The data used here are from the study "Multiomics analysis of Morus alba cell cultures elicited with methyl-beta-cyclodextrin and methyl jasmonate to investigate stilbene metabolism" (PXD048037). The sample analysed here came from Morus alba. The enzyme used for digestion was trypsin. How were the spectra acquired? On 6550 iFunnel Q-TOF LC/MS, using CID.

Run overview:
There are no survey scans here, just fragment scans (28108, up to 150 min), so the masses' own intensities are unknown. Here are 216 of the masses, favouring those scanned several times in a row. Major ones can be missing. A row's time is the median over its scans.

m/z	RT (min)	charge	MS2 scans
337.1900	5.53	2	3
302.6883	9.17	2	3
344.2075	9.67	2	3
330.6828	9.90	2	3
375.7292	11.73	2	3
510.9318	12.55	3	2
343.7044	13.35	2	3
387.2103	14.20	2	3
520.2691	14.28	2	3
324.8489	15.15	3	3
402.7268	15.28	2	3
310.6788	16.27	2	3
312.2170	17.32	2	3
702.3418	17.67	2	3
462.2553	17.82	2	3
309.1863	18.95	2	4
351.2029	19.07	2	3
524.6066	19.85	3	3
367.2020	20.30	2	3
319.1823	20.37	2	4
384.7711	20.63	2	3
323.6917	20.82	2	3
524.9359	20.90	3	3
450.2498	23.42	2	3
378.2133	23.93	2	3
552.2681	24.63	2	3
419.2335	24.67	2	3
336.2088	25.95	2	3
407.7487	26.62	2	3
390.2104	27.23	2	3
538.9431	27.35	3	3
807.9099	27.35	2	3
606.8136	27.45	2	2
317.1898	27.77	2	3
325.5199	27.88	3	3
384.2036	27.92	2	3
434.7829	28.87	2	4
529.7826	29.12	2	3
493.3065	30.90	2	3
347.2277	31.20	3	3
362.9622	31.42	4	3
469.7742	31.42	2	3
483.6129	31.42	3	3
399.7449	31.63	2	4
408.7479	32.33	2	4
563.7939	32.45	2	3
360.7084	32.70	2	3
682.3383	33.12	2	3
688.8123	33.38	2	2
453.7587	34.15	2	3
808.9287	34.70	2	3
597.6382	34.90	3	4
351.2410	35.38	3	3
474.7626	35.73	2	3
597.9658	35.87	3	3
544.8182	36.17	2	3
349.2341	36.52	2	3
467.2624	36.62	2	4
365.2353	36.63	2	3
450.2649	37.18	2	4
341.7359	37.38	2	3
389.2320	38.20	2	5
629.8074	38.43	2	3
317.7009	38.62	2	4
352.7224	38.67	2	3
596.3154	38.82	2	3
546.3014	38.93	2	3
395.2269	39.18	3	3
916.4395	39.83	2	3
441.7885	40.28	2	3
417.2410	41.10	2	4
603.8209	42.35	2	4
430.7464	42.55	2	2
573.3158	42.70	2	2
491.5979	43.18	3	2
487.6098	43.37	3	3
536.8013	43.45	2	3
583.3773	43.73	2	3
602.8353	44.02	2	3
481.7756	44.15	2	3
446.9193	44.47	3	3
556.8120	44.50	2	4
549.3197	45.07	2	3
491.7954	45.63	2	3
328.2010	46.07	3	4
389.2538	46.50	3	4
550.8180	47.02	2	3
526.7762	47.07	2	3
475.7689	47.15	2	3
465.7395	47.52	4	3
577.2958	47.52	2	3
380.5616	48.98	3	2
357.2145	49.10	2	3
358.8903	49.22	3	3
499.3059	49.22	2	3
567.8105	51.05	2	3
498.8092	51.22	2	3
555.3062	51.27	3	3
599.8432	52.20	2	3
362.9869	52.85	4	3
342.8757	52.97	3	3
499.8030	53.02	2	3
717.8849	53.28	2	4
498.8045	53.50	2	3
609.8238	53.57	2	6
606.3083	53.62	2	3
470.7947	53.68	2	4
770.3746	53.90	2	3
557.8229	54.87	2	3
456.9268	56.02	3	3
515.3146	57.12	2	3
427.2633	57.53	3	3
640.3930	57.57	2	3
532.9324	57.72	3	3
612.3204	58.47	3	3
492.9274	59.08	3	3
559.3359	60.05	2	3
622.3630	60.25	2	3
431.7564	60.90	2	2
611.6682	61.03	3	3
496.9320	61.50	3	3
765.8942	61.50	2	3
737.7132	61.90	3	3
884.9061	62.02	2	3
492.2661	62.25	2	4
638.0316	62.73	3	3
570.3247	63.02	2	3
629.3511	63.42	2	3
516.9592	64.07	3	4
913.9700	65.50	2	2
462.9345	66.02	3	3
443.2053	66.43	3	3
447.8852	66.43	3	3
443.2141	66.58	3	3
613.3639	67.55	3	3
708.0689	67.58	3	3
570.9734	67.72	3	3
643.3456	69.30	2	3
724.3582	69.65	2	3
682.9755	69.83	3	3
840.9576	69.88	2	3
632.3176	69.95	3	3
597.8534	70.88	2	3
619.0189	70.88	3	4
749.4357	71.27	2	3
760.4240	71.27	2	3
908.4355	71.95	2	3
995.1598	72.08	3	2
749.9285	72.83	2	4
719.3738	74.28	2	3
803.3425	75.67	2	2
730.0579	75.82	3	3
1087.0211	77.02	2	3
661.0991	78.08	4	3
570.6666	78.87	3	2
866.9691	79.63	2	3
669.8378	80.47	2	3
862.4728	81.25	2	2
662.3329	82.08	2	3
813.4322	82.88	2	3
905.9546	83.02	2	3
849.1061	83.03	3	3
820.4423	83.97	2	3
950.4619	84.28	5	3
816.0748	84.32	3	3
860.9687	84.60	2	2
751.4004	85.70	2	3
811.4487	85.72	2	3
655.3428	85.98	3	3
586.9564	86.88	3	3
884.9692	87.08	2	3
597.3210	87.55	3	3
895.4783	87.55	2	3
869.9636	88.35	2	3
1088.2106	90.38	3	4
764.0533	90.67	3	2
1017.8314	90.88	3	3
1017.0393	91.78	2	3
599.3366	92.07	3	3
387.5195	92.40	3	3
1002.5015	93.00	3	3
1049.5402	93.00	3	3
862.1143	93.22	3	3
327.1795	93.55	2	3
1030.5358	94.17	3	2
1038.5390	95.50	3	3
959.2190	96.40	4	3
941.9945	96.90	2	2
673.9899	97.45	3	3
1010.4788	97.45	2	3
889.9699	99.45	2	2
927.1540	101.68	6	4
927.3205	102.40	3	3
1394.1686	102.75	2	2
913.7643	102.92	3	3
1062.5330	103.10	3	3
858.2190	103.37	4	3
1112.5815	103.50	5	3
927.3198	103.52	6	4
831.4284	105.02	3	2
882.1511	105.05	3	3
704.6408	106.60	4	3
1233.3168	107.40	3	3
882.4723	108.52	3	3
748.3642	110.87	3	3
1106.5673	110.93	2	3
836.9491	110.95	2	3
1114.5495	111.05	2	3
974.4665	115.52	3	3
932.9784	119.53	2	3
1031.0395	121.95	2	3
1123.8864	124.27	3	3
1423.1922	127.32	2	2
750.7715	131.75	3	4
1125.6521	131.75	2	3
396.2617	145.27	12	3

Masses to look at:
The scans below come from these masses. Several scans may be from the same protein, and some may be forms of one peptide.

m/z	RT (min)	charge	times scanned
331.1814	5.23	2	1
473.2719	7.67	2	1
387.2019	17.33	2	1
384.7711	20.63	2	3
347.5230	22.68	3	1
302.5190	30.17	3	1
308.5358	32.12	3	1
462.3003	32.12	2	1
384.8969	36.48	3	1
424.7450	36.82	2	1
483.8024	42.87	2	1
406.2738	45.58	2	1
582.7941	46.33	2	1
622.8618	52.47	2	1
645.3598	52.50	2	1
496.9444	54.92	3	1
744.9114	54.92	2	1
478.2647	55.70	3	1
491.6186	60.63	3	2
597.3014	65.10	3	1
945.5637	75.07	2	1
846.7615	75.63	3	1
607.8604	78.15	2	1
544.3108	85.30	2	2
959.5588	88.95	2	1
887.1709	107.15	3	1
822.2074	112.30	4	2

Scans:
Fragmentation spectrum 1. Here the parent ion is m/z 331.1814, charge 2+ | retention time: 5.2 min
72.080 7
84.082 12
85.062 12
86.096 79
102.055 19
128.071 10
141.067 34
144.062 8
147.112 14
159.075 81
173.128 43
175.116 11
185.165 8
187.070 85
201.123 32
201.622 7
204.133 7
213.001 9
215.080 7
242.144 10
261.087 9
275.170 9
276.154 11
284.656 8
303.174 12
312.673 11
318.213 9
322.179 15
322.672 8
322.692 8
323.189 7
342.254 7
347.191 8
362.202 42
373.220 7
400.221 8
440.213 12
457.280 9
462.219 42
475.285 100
Matched peaks:
147.112	y(1)+
204.133	y(2)+
275.170	y(3)+
362.202	y(4)+
475.285	y(5)+
187.070	b(2)+
457.280	y(5)-H2O+
440.213	b(5)-H2O+
159.075	a(2)+
173.128	int(LS-CO)
201.123	int(LS)
86.096	L/I immonium
102.055	E immonium
ID: GELSAGK 0.80
Protein: Quinone oxidoreductase-like protein (L484_020497, W9S0M4, Morus notabilis), if the peptide is right

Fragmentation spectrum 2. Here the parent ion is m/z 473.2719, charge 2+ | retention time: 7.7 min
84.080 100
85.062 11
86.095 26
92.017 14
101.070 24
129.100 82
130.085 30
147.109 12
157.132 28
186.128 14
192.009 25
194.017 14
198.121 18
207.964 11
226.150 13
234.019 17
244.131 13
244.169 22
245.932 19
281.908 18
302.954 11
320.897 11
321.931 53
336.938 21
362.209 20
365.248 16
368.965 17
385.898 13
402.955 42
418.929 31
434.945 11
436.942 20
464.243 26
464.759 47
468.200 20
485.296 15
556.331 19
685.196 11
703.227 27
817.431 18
Matched peaks:
362.209	y(3)+
817.431	y(7)+
130.085	y(1)-NH3+
244.131	y(2)-NH3+
464.759	parent-NH3++
84.080	K-NH3 immonium
86.095	L/I immonium
ID: KLNVETNK 0.90
Protein: Clathrin light chain (L484_012108, W9RNL7, Morus notabilis)

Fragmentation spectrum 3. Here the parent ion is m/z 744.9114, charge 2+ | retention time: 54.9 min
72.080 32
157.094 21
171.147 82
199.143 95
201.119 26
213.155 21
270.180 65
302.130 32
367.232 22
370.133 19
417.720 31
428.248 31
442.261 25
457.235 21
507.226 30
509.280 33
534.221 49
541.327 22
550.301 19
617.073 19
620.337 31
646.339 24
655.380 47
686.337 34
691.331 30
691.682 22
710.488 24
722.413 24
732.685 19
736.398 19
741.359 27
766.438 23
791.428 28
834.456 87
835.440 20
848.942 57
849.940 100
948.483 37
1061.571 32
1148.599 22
Matched peaks:
509.280	y(3)+
948.483	y(7)+
1061.571	y(8)+
1148.599	y(9)+
199.143	b(2)+
270.180	b(3)+
428.248	b(5)+
541.327	b(6)+
655.380	b(7)+
171.147	a(2)+
736.398	parent-NH3++
72.080	V immonium
ID: VVAASLNPIDYK[Carbamyl]R 0.90
Protein: Quinone oxidoreductase-like protein (L484_020497, W9S0M4, Morus notabilis)

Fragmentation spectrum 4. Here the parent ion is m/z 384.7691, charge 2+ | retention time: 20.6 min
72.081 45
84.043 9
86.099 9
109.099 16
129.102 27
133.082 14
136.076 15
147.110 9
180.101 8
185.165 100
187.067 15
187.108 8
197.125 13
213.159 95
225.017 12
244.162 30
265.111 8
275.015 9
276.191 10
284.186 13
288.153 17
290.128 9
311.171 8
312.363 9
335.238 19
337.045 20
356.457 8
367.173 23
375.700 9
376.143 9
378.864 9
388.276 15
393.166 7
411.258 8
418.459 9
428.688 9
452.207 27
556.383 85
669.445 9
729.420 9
Matched peaks:
147.110	y(1)+
244.162	y(2)+
556.383	y(5)+
335.238	y(6)++
213.159	b(2)+
129.102	y(1)-H2O+
185.165	a(2)+
72.081	V immonium
86.099	L/I immonium
ID: VLALKPK 0.40 or VIALKPK 0.40
Protein: Quinone oxidoreductase-like protein (L484_020497, W9S0M4, Morus notabilis)

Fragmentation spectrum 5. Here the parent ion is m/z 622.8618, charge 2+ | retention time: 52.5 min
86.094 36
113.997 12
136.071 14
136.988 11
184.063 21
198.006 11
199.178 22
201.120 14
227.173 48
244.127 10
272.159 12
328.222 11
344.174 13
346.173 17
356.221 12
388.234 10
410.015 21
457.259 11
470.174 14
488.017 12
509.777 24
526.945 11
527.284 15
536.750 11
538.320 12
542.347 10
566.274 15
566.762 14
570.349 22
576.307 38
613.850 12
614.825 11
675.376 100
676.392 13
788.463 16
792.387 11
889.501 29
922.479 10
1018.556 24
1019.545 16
Matched peaks: no assignments
ID: no reliable match

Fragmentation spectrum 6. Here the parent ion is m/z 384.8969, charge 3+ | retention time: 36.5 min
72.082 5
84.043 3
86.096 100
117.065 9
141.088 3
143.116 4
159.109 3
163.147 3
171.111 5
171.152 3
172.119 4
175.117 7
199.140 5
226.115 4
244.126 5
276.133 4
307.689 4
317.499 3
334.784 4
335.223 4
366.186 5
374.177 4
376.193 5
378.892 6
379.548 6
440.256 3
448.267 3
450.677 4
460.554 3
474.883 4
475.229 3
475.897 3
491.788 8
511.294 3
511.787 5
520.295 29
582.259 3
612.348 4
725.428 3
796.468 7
Matched peaks:
511.294	y(4)+
612.348	y(5)+
725.428	y(6)+
796.468	y(7)+
448.267	y(8)++
491.788	y(9)++
520.295	y(10)++
171.111	b(2)+
511.787	y(10)-NH3++
143.116	a(2)+
378.892	parent-H2O+++
226.115	int(GSV-H2O)
244.126	int(GSV)
72.082	V immonium
86.096	L/I immonium
ID: IGSVALTNHLK 0.99
Protein: D-cysteine desulfhydrase (L484_019346, W9QZC4, Morus notabilis)

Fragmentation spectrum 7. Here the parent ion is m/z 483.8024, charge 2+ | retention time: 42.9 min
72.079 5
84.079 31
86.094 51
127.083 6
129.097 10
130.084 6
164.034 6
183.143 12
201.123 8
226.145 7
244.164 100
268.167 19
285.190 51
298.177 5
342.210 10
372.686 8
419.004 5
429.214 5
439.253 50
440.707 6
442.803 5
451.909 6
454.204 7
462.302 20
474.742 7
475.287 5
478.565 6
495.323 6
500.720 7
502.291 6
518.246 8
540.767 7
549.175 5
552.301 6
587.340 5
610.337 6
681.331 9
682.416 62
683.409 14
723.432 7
Matched peaks: no assignments
ID: no confident match

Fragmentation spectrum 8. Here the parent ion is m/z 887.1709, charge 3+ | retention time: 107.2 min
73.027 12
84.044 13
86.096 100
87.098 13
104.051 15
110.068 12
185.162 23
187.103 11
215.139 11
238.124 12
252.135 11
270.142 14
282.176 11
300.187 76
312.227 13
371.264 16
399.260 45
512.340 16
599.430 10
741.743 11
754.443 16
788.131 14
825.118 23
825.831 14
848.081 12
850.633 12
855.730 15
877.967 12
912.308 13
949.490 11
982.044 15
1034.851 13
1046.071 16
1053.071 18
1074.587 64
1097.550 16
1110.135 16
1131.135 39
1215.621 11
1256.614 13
Matched peaks:
982.044	y(19)++
1046.071	y(21)++
1074.587	y(22)++
1131.135	y(23)++
300.187	b(3)+
399.260	b(4)+
512.340	b(5)+
754.443	b(9)+
282.176	b(3)-H2O+
371.264	a(4)+
312.227	int(VLV)
84.044	Q-NH3 immonium
86.096	L/I immonium
87.098	L/I immonium iso1
ID: SVLVLGGAGGVGTHIIQLAKHVFGASK[Carbamyl] 0.30 or SVLVLGGAGGVGTHIIQLAK[Carbamyl]HVFGASK 0.05
Protein: Quinone oxidoreductase-like protein (L484_020497, W9S0M4, Morus notabilis), if the peptide is right

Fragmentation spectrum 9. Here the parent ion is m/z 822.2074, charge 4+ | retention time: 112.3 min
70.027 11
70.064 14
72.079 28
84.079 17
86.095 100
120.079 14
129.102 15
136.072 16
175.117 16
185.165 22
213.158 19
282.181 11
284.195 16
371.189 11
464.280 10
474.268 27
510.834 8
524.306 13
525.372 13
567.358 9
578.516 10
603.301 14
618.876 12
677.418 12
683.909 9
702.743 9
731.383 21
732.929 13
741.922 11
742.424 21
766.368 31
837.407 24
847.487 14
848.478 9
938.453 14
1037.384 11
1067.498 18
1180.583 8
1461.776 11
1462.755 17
Matched peaks:
175.117	y(1)+
474.268	y(4)+
603.301	y(5)+
766.368	y(6)+
837.407	y(7)+
938.453	y(8)+
1067.498	y(9)+
1180.583	y(10)+
1461.776	y(13)+
731.383	y(13)++
213.158	b(2)+
284.195	b(3)+
525.372	b(5)+
510.834	b(9)++
677.418	b(12)++
702.743	b(20)+++
618.876	b(11)-H2O++
732.929	b(13)-H2O++
847.487	b(16)-H2O++
185.165	a(2)+
282.181	int(PLA)
371.189	int(VEAA)
524.306	int(PLAIE)
70.064	P immonium
72.079	V immonium
86.095	L/I immonium
120.079	F immonium
ID: VIALKPK[Carbamyl]NLSFVEAASLPLAIETAYEGLER 0.30 or VIALK[Carbamyl]PKNLSFVEAASLPLAIETAYEGLER 0.05
Protein: Quinone oxidoreductase-like protein (L484_020497, W9S0M4, Morus notabilis), if the peptide is right

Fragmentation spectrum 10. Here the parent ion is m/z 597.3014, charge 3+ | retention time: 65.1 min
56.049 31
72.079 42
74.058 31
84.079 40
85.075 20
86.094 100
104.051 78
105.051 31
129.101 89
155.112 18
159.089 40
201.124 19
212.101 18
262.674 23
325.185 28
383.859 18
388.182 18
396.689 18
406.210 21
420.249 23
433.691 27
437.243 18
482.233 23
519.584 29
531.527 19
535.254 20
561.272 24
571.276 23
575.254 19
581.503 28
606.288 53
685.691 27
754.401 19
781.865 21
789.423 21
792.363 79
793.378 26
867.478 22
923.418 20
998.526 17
Matched peaks:
406.210	y(4)+
535.254	y(5)+
606.288	y(6)+
792.363	y(7)+
396.689	y(7)++
923.418	y(8)+
781.865	y(15)++
754.401	b(8)+
867.478	b(9)+
998.526	b(10)+
129.101	y(1)-H2O+
388.182	y(7)-NH3++
325.185	int(PAGV)
72.079	V immonium
86.094	L/I immonium
104.051	M immonium
159.089	W immonium
ID: VKPAGVSDIMWAEAMGK 0.90
Protein: Nucleoporin Nup54 alpha-helical domain-containing protein (L484_005468, W9RS90, Morus notabilis)

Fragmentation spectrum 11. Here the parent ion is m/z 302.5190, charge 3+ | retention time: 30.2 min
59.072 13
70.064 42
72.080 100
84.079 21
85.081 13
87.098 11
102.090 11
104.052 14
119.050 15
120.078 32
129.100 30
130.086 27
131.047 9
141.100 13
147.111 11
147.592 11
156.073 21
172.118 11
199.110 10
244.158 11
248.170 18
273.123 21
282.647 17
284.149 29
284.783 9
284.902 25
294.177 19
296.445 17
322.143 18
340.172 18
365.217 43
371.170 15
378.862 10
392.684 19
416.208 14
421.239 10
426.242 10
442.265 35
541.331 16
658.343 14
Matched peaks:
147.111	y(1)+
294.177	y(2)+
147.592	y(2)++
365.217	y(3)+
442.265	b(4)+
541.331	b(5)+
129.100	y(1)-H2O+
130.086	y(1)-NH3+
72.080	V immonium
84.079	K-NH3 immonium
120.078	F immonium
ID: KVVDVAFK 0.70 or KELGLAFK 0.20
Protein: ATP synthase subunit d, mitochondrial (L484_014126, W9SNX9, Morus notabilis), if the peptide is right

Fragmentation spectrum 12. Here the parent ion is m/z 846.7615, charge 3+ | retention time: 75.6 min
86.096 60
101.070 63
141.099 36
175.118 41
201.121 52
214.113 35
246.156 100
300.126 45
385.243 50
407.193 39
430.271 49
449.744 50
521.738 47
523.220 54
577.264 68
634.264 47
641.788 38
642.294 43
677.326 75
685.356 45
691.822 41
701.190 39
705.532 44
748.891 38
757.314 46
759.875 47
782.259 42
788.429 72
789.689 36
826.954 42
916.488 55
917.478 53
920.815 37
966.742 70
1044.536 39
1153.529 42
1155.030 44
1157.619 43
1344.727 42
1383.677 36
Matched peaks:
175.118	y(1)+
246.156	y(2)+
430.271	y(4)+
788.429	y(7)+
916.488	y(8)+
1044.536	y(9)+
1157.619	y(10)+
1153.529	b(10)+
577.264	b(10)++
641.788	b(11)++
449.744	y(8)-H2O++
748.891	y(13)-NH3++
86.096	L/I immonium
101.070	Q immonium
642.294	b(11)++ iso1
ID: IHEQSLADMQEVLQQQTEAIAR 0.90
Protein: Nucleoporin Nup54 alpha-helical domain-containing protein (L484_005468, W9RS90, Morus notabilis)

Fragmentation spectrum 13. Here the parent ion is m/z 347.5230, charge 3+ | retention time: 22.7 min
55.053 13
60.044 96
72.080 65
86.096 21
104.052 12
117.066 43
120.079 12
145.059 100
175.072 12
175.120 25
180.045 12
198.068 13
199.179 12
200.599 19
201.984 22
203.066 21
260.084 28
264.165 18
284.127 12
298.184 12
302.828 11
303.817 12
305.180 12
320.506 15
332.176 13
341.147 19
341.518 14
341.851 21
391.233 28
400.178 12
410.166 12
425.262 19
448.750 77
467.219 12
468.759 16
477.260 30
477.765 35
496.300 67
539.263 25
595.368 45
Matched peaks:
175.120	y(1)+
425.262	y(3)+
496.300	y(4)+
595.368	y(5)+
298.184	y(5)++
391.233	y(7)++
448.750	y(8)++
477.260	y(9)++
145.059	b(2)+
260.084	b(3)+
60.044	a(1)+
117.066	a(2)+
341.518	parent-H2O+++
341.851	parent-NH3+++
175.072	int(DS-CO)
203.066	int(DS)
72.080	V immonium
86.096	L/I immonium
477.765	y(9)++ iso1
ID: SGDSVVALHR 0.99
Protein: Pyruvate kinase (L484_002343, W9RZ26, Morus notabilis)

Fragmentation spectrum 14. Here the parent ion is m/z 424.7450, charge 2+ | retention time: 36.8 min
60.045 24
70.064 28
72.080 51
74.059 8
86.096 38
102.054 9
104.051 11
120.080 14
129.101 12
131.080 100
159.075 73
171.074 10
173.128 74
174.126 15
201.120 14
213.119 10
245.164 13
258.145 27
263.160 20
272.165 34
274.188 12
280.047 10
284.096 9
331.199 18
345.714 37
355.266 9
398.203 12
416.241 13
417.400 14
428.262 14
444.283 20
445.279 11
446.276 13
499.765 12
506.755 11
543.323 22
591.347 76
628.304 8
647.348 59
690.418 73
Matched peaks:
331.199	y(3)+
444.283	y(4)+
591.347	y(5)+
690.418	y(6)+
345.714	y(6)++
159.075	b(2)+
258.145	b(3)+
129.101	y(1)-H2O+
60.045	a(1)+
131.080	a(2)+
416.241	parent-NH3++
70.064	P immonium
72.080	V immonium
86.096	L/I immonium
120.080	F immonium
ID: SAVFLSPK 0.90
Protein: Stress up-regulated Nod 19 protein (L484_011611, W9RZ49, Morus notabilis)

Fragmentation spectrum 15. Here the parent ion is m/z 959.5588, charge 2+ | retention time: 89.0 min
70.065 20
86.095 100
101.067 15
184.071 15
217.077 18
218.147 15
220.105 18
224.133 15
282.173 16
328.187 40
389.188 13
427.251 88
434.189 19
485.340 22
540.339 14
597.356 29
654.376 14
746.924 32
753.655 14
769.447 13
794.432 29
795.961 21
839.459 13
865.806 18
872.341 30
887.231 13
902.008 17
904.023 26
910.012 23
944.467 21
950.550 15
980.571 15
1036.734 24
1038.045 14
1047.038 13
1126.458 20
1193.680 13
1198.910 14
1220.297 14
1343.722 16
Matched peaks:
218.147	y(2)+
980.571	y(9)+
1193.680	y(12)+
795.961	y(17)++
328.187	b(3)+
427.251	b(4)+
540.339	b(5)+
597.356	b(6)+
654.376	b(7)+
839.459	b(10)+
794.432	b(17)++
950.550	parent-H2O++
86.095	L/I immonium
ID: [Formyl]-SVLVLGGAGGVGTHIIQLAK 0.90
Protein: Quinone oxidoreductase-like protein (L484_020497, W9S0M4, Morus notabilis)

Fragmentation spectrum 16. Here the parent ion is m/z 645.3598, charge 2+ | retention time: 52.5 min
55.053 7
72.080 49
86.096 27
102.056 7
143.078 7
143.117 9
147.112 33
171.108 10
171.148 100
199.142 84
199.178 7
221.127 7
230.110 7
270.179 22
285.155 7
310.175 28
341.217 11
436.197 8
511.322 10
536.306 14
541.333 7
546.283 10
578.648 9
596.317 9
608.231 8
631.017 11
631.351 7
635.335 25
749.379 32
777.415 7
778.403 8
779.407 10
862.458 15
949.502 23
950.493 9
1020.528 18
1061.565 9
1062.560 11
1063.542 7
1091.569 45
Against scan 3, this peptide measures about 199.10 Da lighter. The peaks in common include scan 3's b(2)+, b(3)+ and b(6)+. Moved by the same mass: that scan's y(3)+ to 310.175 (y(2)+ here), y(7)+ to 749.379 (y(6)+ here), y(8)+ to 862.458 (y(7)+ here), y(9)+ to 949.502 (y(8)+ here).
Matched peaks:
147.112	y(1)+
310.175	y(2)+
635.335	y(5)+
749.379	y(6)+
862.458	y(7)+
949.502	y(8)+
1020.528	y(9)+
1091.569	y(10)+
546.283	y(10)++
199.142	b(2)+
270.179	b(3)+
341.217	b(4)+
541.333	b(6)+
171.148	a(2)+
230.110	int(AAS)
72.080	V immonium
86.096	L/I immonium
ID: VVAASLNPIDYK 0.99
Protein: Quinone oxidoreductase-like protein (L484_020497, W9S0M4, Morus notabilis)

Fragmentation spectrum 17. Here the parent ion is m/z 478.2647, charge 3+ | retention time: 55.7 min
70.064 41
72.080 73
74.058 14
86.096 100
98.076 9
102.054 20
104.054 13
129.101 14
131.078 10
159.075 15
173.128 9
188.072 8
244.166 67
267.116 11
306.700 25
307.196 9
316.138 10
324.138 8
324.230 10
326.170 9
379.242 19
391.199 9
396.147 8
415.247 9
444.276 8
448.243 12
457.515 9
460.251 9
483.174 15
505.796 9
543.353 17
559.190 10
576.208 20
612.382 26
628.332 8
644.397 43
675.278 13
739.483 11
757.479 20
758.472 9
Matched peaks:
612.382	y(6)+
306.700	y(6)++
267.116	a(2)+
70.064	P immonium
72.080	V immonium
86.096	L/I immonium
102.054	E immonium
104.054	M immonium
ID: YMVIQGEPGAVIR 0.60
Protein: Profilin (L484_026290, W9RV33, Morus notabilis), if the peptide is right
Likely co-fragmented peptide: ASMDNGVLTVTVPK (3+), giving b(2)+ 159.075, y(2)+ 244.166, y(5)+ 543.353, b(6)+ 576.208, y(6)+ 644.397, b(7)+ 675.278, y(7)+ 757.479

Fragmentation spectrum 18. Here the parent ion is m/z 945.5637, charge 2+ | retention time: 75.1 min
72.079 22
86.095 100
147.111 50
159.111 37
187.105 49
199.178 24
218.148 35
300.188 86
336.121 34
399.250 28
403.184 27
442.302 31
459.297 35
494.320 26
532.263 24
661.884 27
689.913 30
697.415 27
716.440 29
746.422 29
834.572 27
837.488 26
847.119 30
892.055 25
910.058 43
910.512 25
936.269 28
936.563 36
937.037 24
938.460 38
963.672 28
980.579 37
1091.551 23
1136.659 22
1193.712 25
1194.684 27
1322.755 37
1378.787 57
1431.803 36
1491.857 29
Compared with scan 15, the neutral mass is about 27.99 Da lighter. Recurring here: that scan's y(2)+ and y(9)+. Moved by the same mass: that scan's b(3)+ to 300.188, b(4)+ to 399.250.
Matched peaks:
147.111	y(1)+
218.148	y(2)+
459.297	y(4)+
980.579	y(9)+
1136.659	y(11)+
1193.712	y(12)+
1378.787	y(15)+
1491.857	y(16)+
746.422	y(16)++
187.105	b(2)+
300.188	b(3)+
399.250	b(4)+
697.415	b(8)+
910.512	b(11)+
1431.803	b(16)+
494.320	b(5)-H2O+
159.111	a(2)+
936.563	parent-H2O++
937.037	parent-NH3++
72.079	V immonium
86.095	L/I immonium
ID: SVLVLGGAGGVGTHIIQLAK 0.99
Protein: Quinone oxidoreductase-like protein (L484_020497, W9S0M4, Morus notabilis)

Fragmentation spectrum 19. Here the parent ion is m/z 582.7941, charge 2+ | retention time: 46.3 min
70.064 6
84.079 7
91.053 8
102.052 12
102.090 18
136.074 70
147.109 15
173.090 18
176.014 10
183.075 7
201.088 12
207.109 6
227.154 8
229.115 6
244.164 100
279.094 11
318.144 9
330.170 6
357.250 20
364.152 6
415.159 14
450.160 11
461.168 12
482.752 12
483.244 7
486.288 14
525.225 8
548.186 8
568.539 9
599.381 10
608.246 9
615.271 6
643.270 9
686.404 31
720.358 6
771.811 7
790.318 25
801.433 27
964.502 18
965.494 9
Matched peaks:
244.164	y(2)+
357.250	y(3)+
486.288	y(4)+
599.381	y(5)+
686.404	y(6)+
801.433	y(7)+
964.502	y(8)+
482.752	y(8)++
201.088	b(2)+
364.152	b(3)+
183.075	b(2)-H2O+
461.168	b(4)-H2O+
790.318	b(7)-H2O+
173.090	a(2)+
70.064	P immonium
136.074	Y immonium
ID: EAYDSIEIPK 0.99
Protein: ATP synthase subunit d, mitochondrial (L484_014126, W9SNX9, Morus notabilis)

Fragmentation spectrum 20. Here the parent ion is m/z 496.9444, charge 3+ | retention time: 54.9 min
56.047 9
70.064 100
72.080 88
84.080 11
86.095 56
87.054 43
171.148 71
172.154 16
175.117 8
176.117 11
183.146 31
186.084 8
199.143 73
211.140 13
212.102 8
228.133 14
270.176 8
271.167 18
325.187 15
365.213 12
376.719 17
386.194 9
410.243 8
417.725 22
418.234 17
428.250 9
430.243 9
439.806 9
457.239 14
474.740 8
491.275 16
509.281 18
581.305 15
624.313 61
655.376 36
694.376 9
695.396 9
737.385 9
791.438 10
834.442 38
Same neutral mass as scan 3, in a different charge state and at about the same time. The peaks in common include scan 3's b(2)+, b(5)+, b(7)+ and y(3)+.
Matched peaks:
175.117	y(1)+
509.281	y(3)+
624.313	y(4)+
737.385	y(5)+
834.442	y(6)+
417.725	y(6)++
474.740	y(7)++
199.143	b(2)+
428.250	b(5)+
655.376	b(7)+
410.243	b(5)-H2O+
171.148	a(2)+
491.275	parent-NH3+++
212.102	int(NP)
228.133	int(LN)
325.187	int(LNP)
70.064	P immonium
72.080	V immonium
86.095	L/I immonium
87.054	N immonium
172.154	a(2)+ iso1
ID: VVAASLNPIDYK[Carbamyl]R 0.90
Protein: Quinone oxidoreductase-like protein (L484_020497, W9S0M4, Morus notabilis)

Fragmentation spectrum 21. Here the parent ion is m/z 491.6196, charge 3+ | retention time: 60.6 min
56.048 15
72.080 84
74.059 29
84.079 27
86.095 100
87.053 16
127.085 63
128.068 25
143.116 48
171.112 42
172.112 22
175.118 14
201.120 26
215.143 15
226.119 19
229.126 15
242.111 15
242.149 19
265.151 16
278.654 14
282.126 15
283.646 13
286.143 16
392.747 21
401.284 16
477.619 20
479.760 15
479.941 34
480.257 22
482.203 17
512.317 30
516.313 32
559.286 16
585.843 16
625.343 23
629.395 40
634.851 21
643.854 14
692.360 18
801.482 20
Matched peaks:
175.118	y(1)+
401.284	y(3)+
516.313	y(4)+
629.395	y(5)+
171.112	b(2)+
242.149	b(3)+
143.116	a(2)+
72.080	V immonium
74.059	T immonium
86.095	L/I immonium
ID: VAATASTAK[Carbamyl]LDLLR 0.40
Protein: Quinone oxidoreductase-like protein (L484_020497, W9S0M4, Morus notabilis), if the peptide is right

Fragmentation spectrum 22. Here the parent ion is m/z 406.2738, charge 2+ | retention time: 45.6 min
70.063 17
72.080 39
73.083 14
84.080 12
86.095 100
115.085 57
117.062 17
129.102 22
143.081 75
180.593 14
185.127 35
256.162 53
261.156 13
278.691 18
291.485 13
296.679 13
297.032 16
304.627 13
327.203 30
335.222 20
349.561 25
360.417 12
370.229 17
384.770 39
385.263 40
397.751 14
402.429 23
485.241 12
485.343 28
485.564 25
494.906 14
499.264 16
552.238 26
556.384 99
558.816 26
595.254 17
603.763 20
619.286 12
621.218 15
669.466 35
Matched peaks:
485.343	y(4)+
556.384	y(5)+
278.691	y(5)++
669.466	y(6)+
143.081	b(1)+
256.162	b(2)+
327.203	b(3)+
129.102	y(1)-H2O+
115.085	a(1)+
185.127	int(IA)
70.063	P immonium
72.080	V immonium
84.080	K-NH3 immonium
86.095	L/I immonium
ID: [Carbamyl]-VIALKPK 0.55 or [Carbamyl]-VLALKPK 0.15
Protein: Quinone oxidoreductase-like protein (L484_020497, W9S0M4, Morus notabilis), if the peptide is right

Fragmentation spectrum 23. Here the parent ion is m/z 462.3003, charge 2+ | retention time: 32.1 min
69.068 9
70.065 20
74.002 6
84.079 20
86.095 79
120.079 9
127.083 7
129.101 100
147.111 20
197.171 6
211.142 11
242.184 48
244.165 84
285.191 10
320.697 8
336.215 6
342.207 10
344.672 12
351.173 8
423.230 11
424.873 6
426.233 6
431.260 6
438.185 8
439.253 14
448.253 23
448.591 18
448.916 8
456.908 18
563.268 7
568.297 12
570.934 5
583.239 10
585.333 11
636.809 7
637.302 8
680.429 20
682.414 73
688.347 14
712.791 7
Matched peaks:
147.111	y(1)+
244.165	y(2)+
682.414	y(6)+
242.184	b(2)+
680.429	b(6)+
129.101	y(1)-H2O+
211.142	int(PL)
439.253	int(PLID)
70.065	P immonium
84.079	K-NH3 immonium
86.095	L/I immonium
ID: IKPLIDPK 0.80
Protein: Quinone oxidoreductase-like protein (L484_020497, W9S0M4, Morus notabilis), if the peptide is right

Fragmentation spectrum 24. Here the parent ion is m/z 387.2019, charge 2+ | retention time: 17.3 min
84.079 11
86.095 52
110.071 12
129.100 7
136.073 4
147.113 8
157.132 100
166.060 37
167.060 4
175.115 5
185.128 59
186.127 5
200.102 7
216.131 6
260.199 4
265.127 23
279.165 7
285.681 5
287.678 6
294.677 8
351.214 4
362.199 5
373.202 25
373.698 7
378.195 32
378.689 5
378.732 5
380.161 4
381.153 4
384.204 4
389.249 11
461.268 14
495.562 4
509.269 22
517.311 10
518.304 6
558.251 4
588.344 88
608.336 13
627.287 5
Matched peaks:
147.113	y(1)+
362.199	y(4)+
509.269	y(5)+
608.336	y(6)+
166.060	b(1)+
265.127	b(2)+
627.287	b(6)+
129.100	y(1)-H2O+
216.131	y(2)-H2O+
384.204	a(3)+
378.195	parent-H2O++
378.689	parent-NH3++
84.079	K-NH3 immonium
110.071	H immonium
ID: [Formyl]-HVFGASK 0.85
Protein: Quinone oxidoreductase-like protein (L484_020497, W9S0M4, Morus notabilis)

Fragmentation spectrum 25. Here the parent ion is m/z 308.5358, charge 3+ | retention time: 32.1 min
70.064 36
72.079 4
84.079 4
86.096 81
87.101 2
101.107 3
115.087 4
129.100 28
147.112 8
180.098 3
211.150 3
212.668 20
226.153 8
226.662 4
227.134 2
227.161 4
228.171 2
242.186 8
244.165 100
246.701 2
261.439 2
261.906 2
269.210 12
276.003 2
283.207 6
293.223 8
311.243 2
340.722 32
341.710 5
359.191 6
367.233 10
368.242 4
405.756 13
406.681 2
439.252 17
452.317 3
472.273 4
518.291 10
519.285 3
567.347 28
Matched peaks:
147.112	y(1)+
244.165	y(2)+
359.191	y(3)+
180.098	y(3)++
472.273	y(4)+
341.710	y(6)++
405.756	y(7)++
242.186	b(2)+
452.317	b(4)+
226.662	b(4)++
283.207	b(5)++
340.722	b(6)++
129.100	y(1)-H2O+
226.153	y(2)-H2O+
567.347	y(5)-H2O+
311.243	a(3)+
439.252	int(PLID)
70.064	P immonium
84.079	K-NH3 immonium
86.096	L/I immonium
101.107	K immonium
ID: IKPLIDPK 0.99
Protein: Quinone oxidoreductase-like protein (L484_020497, W9S0M4, Morus notabilis)

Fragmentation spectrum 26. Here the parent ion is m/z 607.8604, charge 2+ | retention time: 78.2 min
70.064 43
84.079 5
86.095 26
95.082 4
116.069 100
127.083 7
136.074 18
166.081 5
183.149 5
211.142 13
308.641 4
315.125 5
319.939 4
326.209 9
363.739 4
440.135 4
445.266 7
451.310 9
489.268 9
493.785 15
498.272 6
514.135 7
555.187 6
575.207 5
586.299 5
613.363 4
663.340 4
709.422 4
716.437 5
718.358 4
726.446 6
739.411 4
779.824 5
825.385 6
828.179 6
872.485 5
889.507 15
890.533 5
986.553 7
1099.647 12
Matched peaks:
116.069	y(1)+
326.209	y(3)+
489.268	y(4)+
613.363	b(6)+
726.446	b(7)+
889.507	b(8)+
445.266	b(8)++
986.553	b(9)+
493.785	b(9)++
1099.647	b(10)+
211.142	y(2)-H2O+
709.422	b(7)-NH3+
872.485	b(8)-NH3+
70.064	P immonium
86.095	L/I immonium
136.074	Y immonium
ID: ATGK[Carbamyl]IVIYPIP 0.45 or [Carbamyl]-ATGKIVIYPIP 0.10
Protein: Quinone oxidoreductase-like protein (L484_020497, W9S0M4, Morus notabilis), if the peptide is right

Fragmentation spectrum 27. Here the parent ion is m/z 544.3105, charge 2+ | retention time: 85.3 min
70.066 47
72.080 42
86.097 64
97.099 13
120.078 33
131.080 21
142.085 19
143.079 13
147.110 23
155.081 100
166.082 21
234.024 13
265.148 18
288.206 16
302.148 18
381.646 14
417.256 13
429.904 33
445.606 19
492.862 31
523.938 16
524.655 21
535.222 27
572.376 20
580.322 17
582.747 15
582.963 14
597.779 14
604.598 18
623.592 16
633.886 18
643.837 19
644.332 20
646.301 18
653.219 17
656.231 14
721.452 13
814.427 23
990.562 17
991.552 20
Matched peaks:
147.110	y(1)+
572.376	y(6)+
990.562	y(10)+
155.081	b(2)+
302.148	b(3)+
70.066	P immonium
72.080	V immonium
120.078	F immonium
ID: PGFDVAGVVVK 0.98
Protein: Quinone oxidoreductase-like protein (L484_020497, W9S0M4, Morus notabilis)

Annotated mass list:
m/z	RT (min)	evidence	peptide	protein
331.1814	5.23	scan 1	GELSAGK (uncertain)	Quinone oxidoreductase-like protein (W9S0M4), if the peptide is right
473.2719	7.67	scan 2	KLNVETNK	Clathrin light chain (W9RNL7)
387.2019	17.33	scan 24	[Formyl]-HVFGASK	Quinone oxidoreductase-like protein (W9S0M4)
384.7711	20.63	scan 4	VLALKPK (I or L uncertain)	Quinone oxidoreductase-like protein (W9S0M4)
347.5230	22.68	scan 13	SGDSVVALHR	Pyruvate kinase (W9RZ26)
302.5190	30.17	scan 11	KVVDVAFK (uncertain)	ATP synthase subunit d, mitochondrial (W9SNX9), if the peptide is right
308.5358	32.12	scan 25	IKPLIDPK	Quinone oxidoreductase-like protein (W9S0M4)
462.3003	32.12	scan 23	IKPLIDPK (uncertain)	Quinone oxidoreductase-like protein (W9S0M4), if the peptide is right
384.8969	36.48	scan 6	IGSVALTNHLK	D-cysteine desulfhydrase (W9QZC4)
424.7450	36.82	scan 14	SAVFLSPK	Stress up-regulated Nod 19 protein (W9RZ49)
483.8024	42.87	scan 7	unassigned	-
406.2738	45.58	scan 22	[Carbamyl]-VIALKPK (uncertain)	Quinone oxidoreductase-like protein (W9S0M4), if the peptide is right
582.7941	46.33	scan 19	EAYDSIEIPK	ATP synthase subunit d, mitochondrial (W9SNX9)
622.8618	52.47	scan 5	unassigned	-
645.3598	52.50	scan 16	VVAASLNPIDYK	Quinone oxidoreductase-like protein (W9S0M4)
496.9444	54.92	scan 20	VVAASLNPIDYK[Carbamyl]R	Quinone oxidoreductase-like protein (W9S0M4)
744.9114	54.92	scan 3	VVAASLNPIDYK[Carbamyl]R	Quinone oxidoreductase-like protein (W9S0M4)
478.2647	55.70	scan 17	YMVIQGEPGAVIR (uncertain)	Profilin (W9RV33), if the peptide is right
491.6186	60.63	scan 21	VAATASTAK[Carbamyl]LDLLR (only a guess)	Quinone oxidoreductase-like protein (W9S0M4), if the peptide is right
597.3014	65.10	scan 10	VKPAGVSDIMWAEAMGK	Nucleoporin Nup54 alpha-helical domain-containing protein (W9RS90)
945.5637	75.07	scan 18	SVLVLGGAGGVGTHIIQLAK	Quinone oxidoreductase-like protein (W9S0M4)
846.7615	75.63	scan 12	IHEQSLADMQEVLQQQTEAIAR	Nucleoporin Nup54 alpha-helical domain-containing protein (W9RS90)
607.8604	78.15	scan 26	ATGK[Carbamyl]IVIYPIP (only a guess)	Quinone oxidoreductase-like protein (W9S0M4), if the peptide is right
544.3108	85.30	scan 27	PGFDVAGVVVK	Quinone oxidoreductase-like protein (W9S0M4)
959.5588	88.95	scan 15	[Formyl]-SVLVLGGAGGVGTHIIQLAK	Quinone oxidoreductase-like protein (W9S0M4)
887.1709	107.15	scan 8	SVLVLGGAGGVGTHIIQLAKHVFGASK[Carbamyl] (only a guess)	Quinone oxidoreductase-like protein (W9S0M4), if the peptide is right
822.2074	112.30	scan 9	VIALKPK[Carbamyl]NLSFVEAASLPLAIETAYEGLER (only a guess)	Quinone oxidoreductase-like protein (W9S0M4), if the peptide is right

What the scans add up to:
- Scans 3, 4, 15, 16, 18, 20, 24, 25 and 27: 7 peptides of Quinone oxidoreductase-like protein (L484_020497, W9S0M4, Morus notabilis). These scans cover residues 51-63, 78-88, 130-136, 167-193 and 286-293 of its 323 residues. Scans 1, 8, 9, 21, 22, 23 and 26 may belong here too.
- Scans 10 and 12: 2 peptides of Nucleoporin Nup54 alpha-helical domain-containing protein (L484_005468, W9RS90, Morus notabilis). These scans cover residues 192-208 and 361-382 of its 404 residues.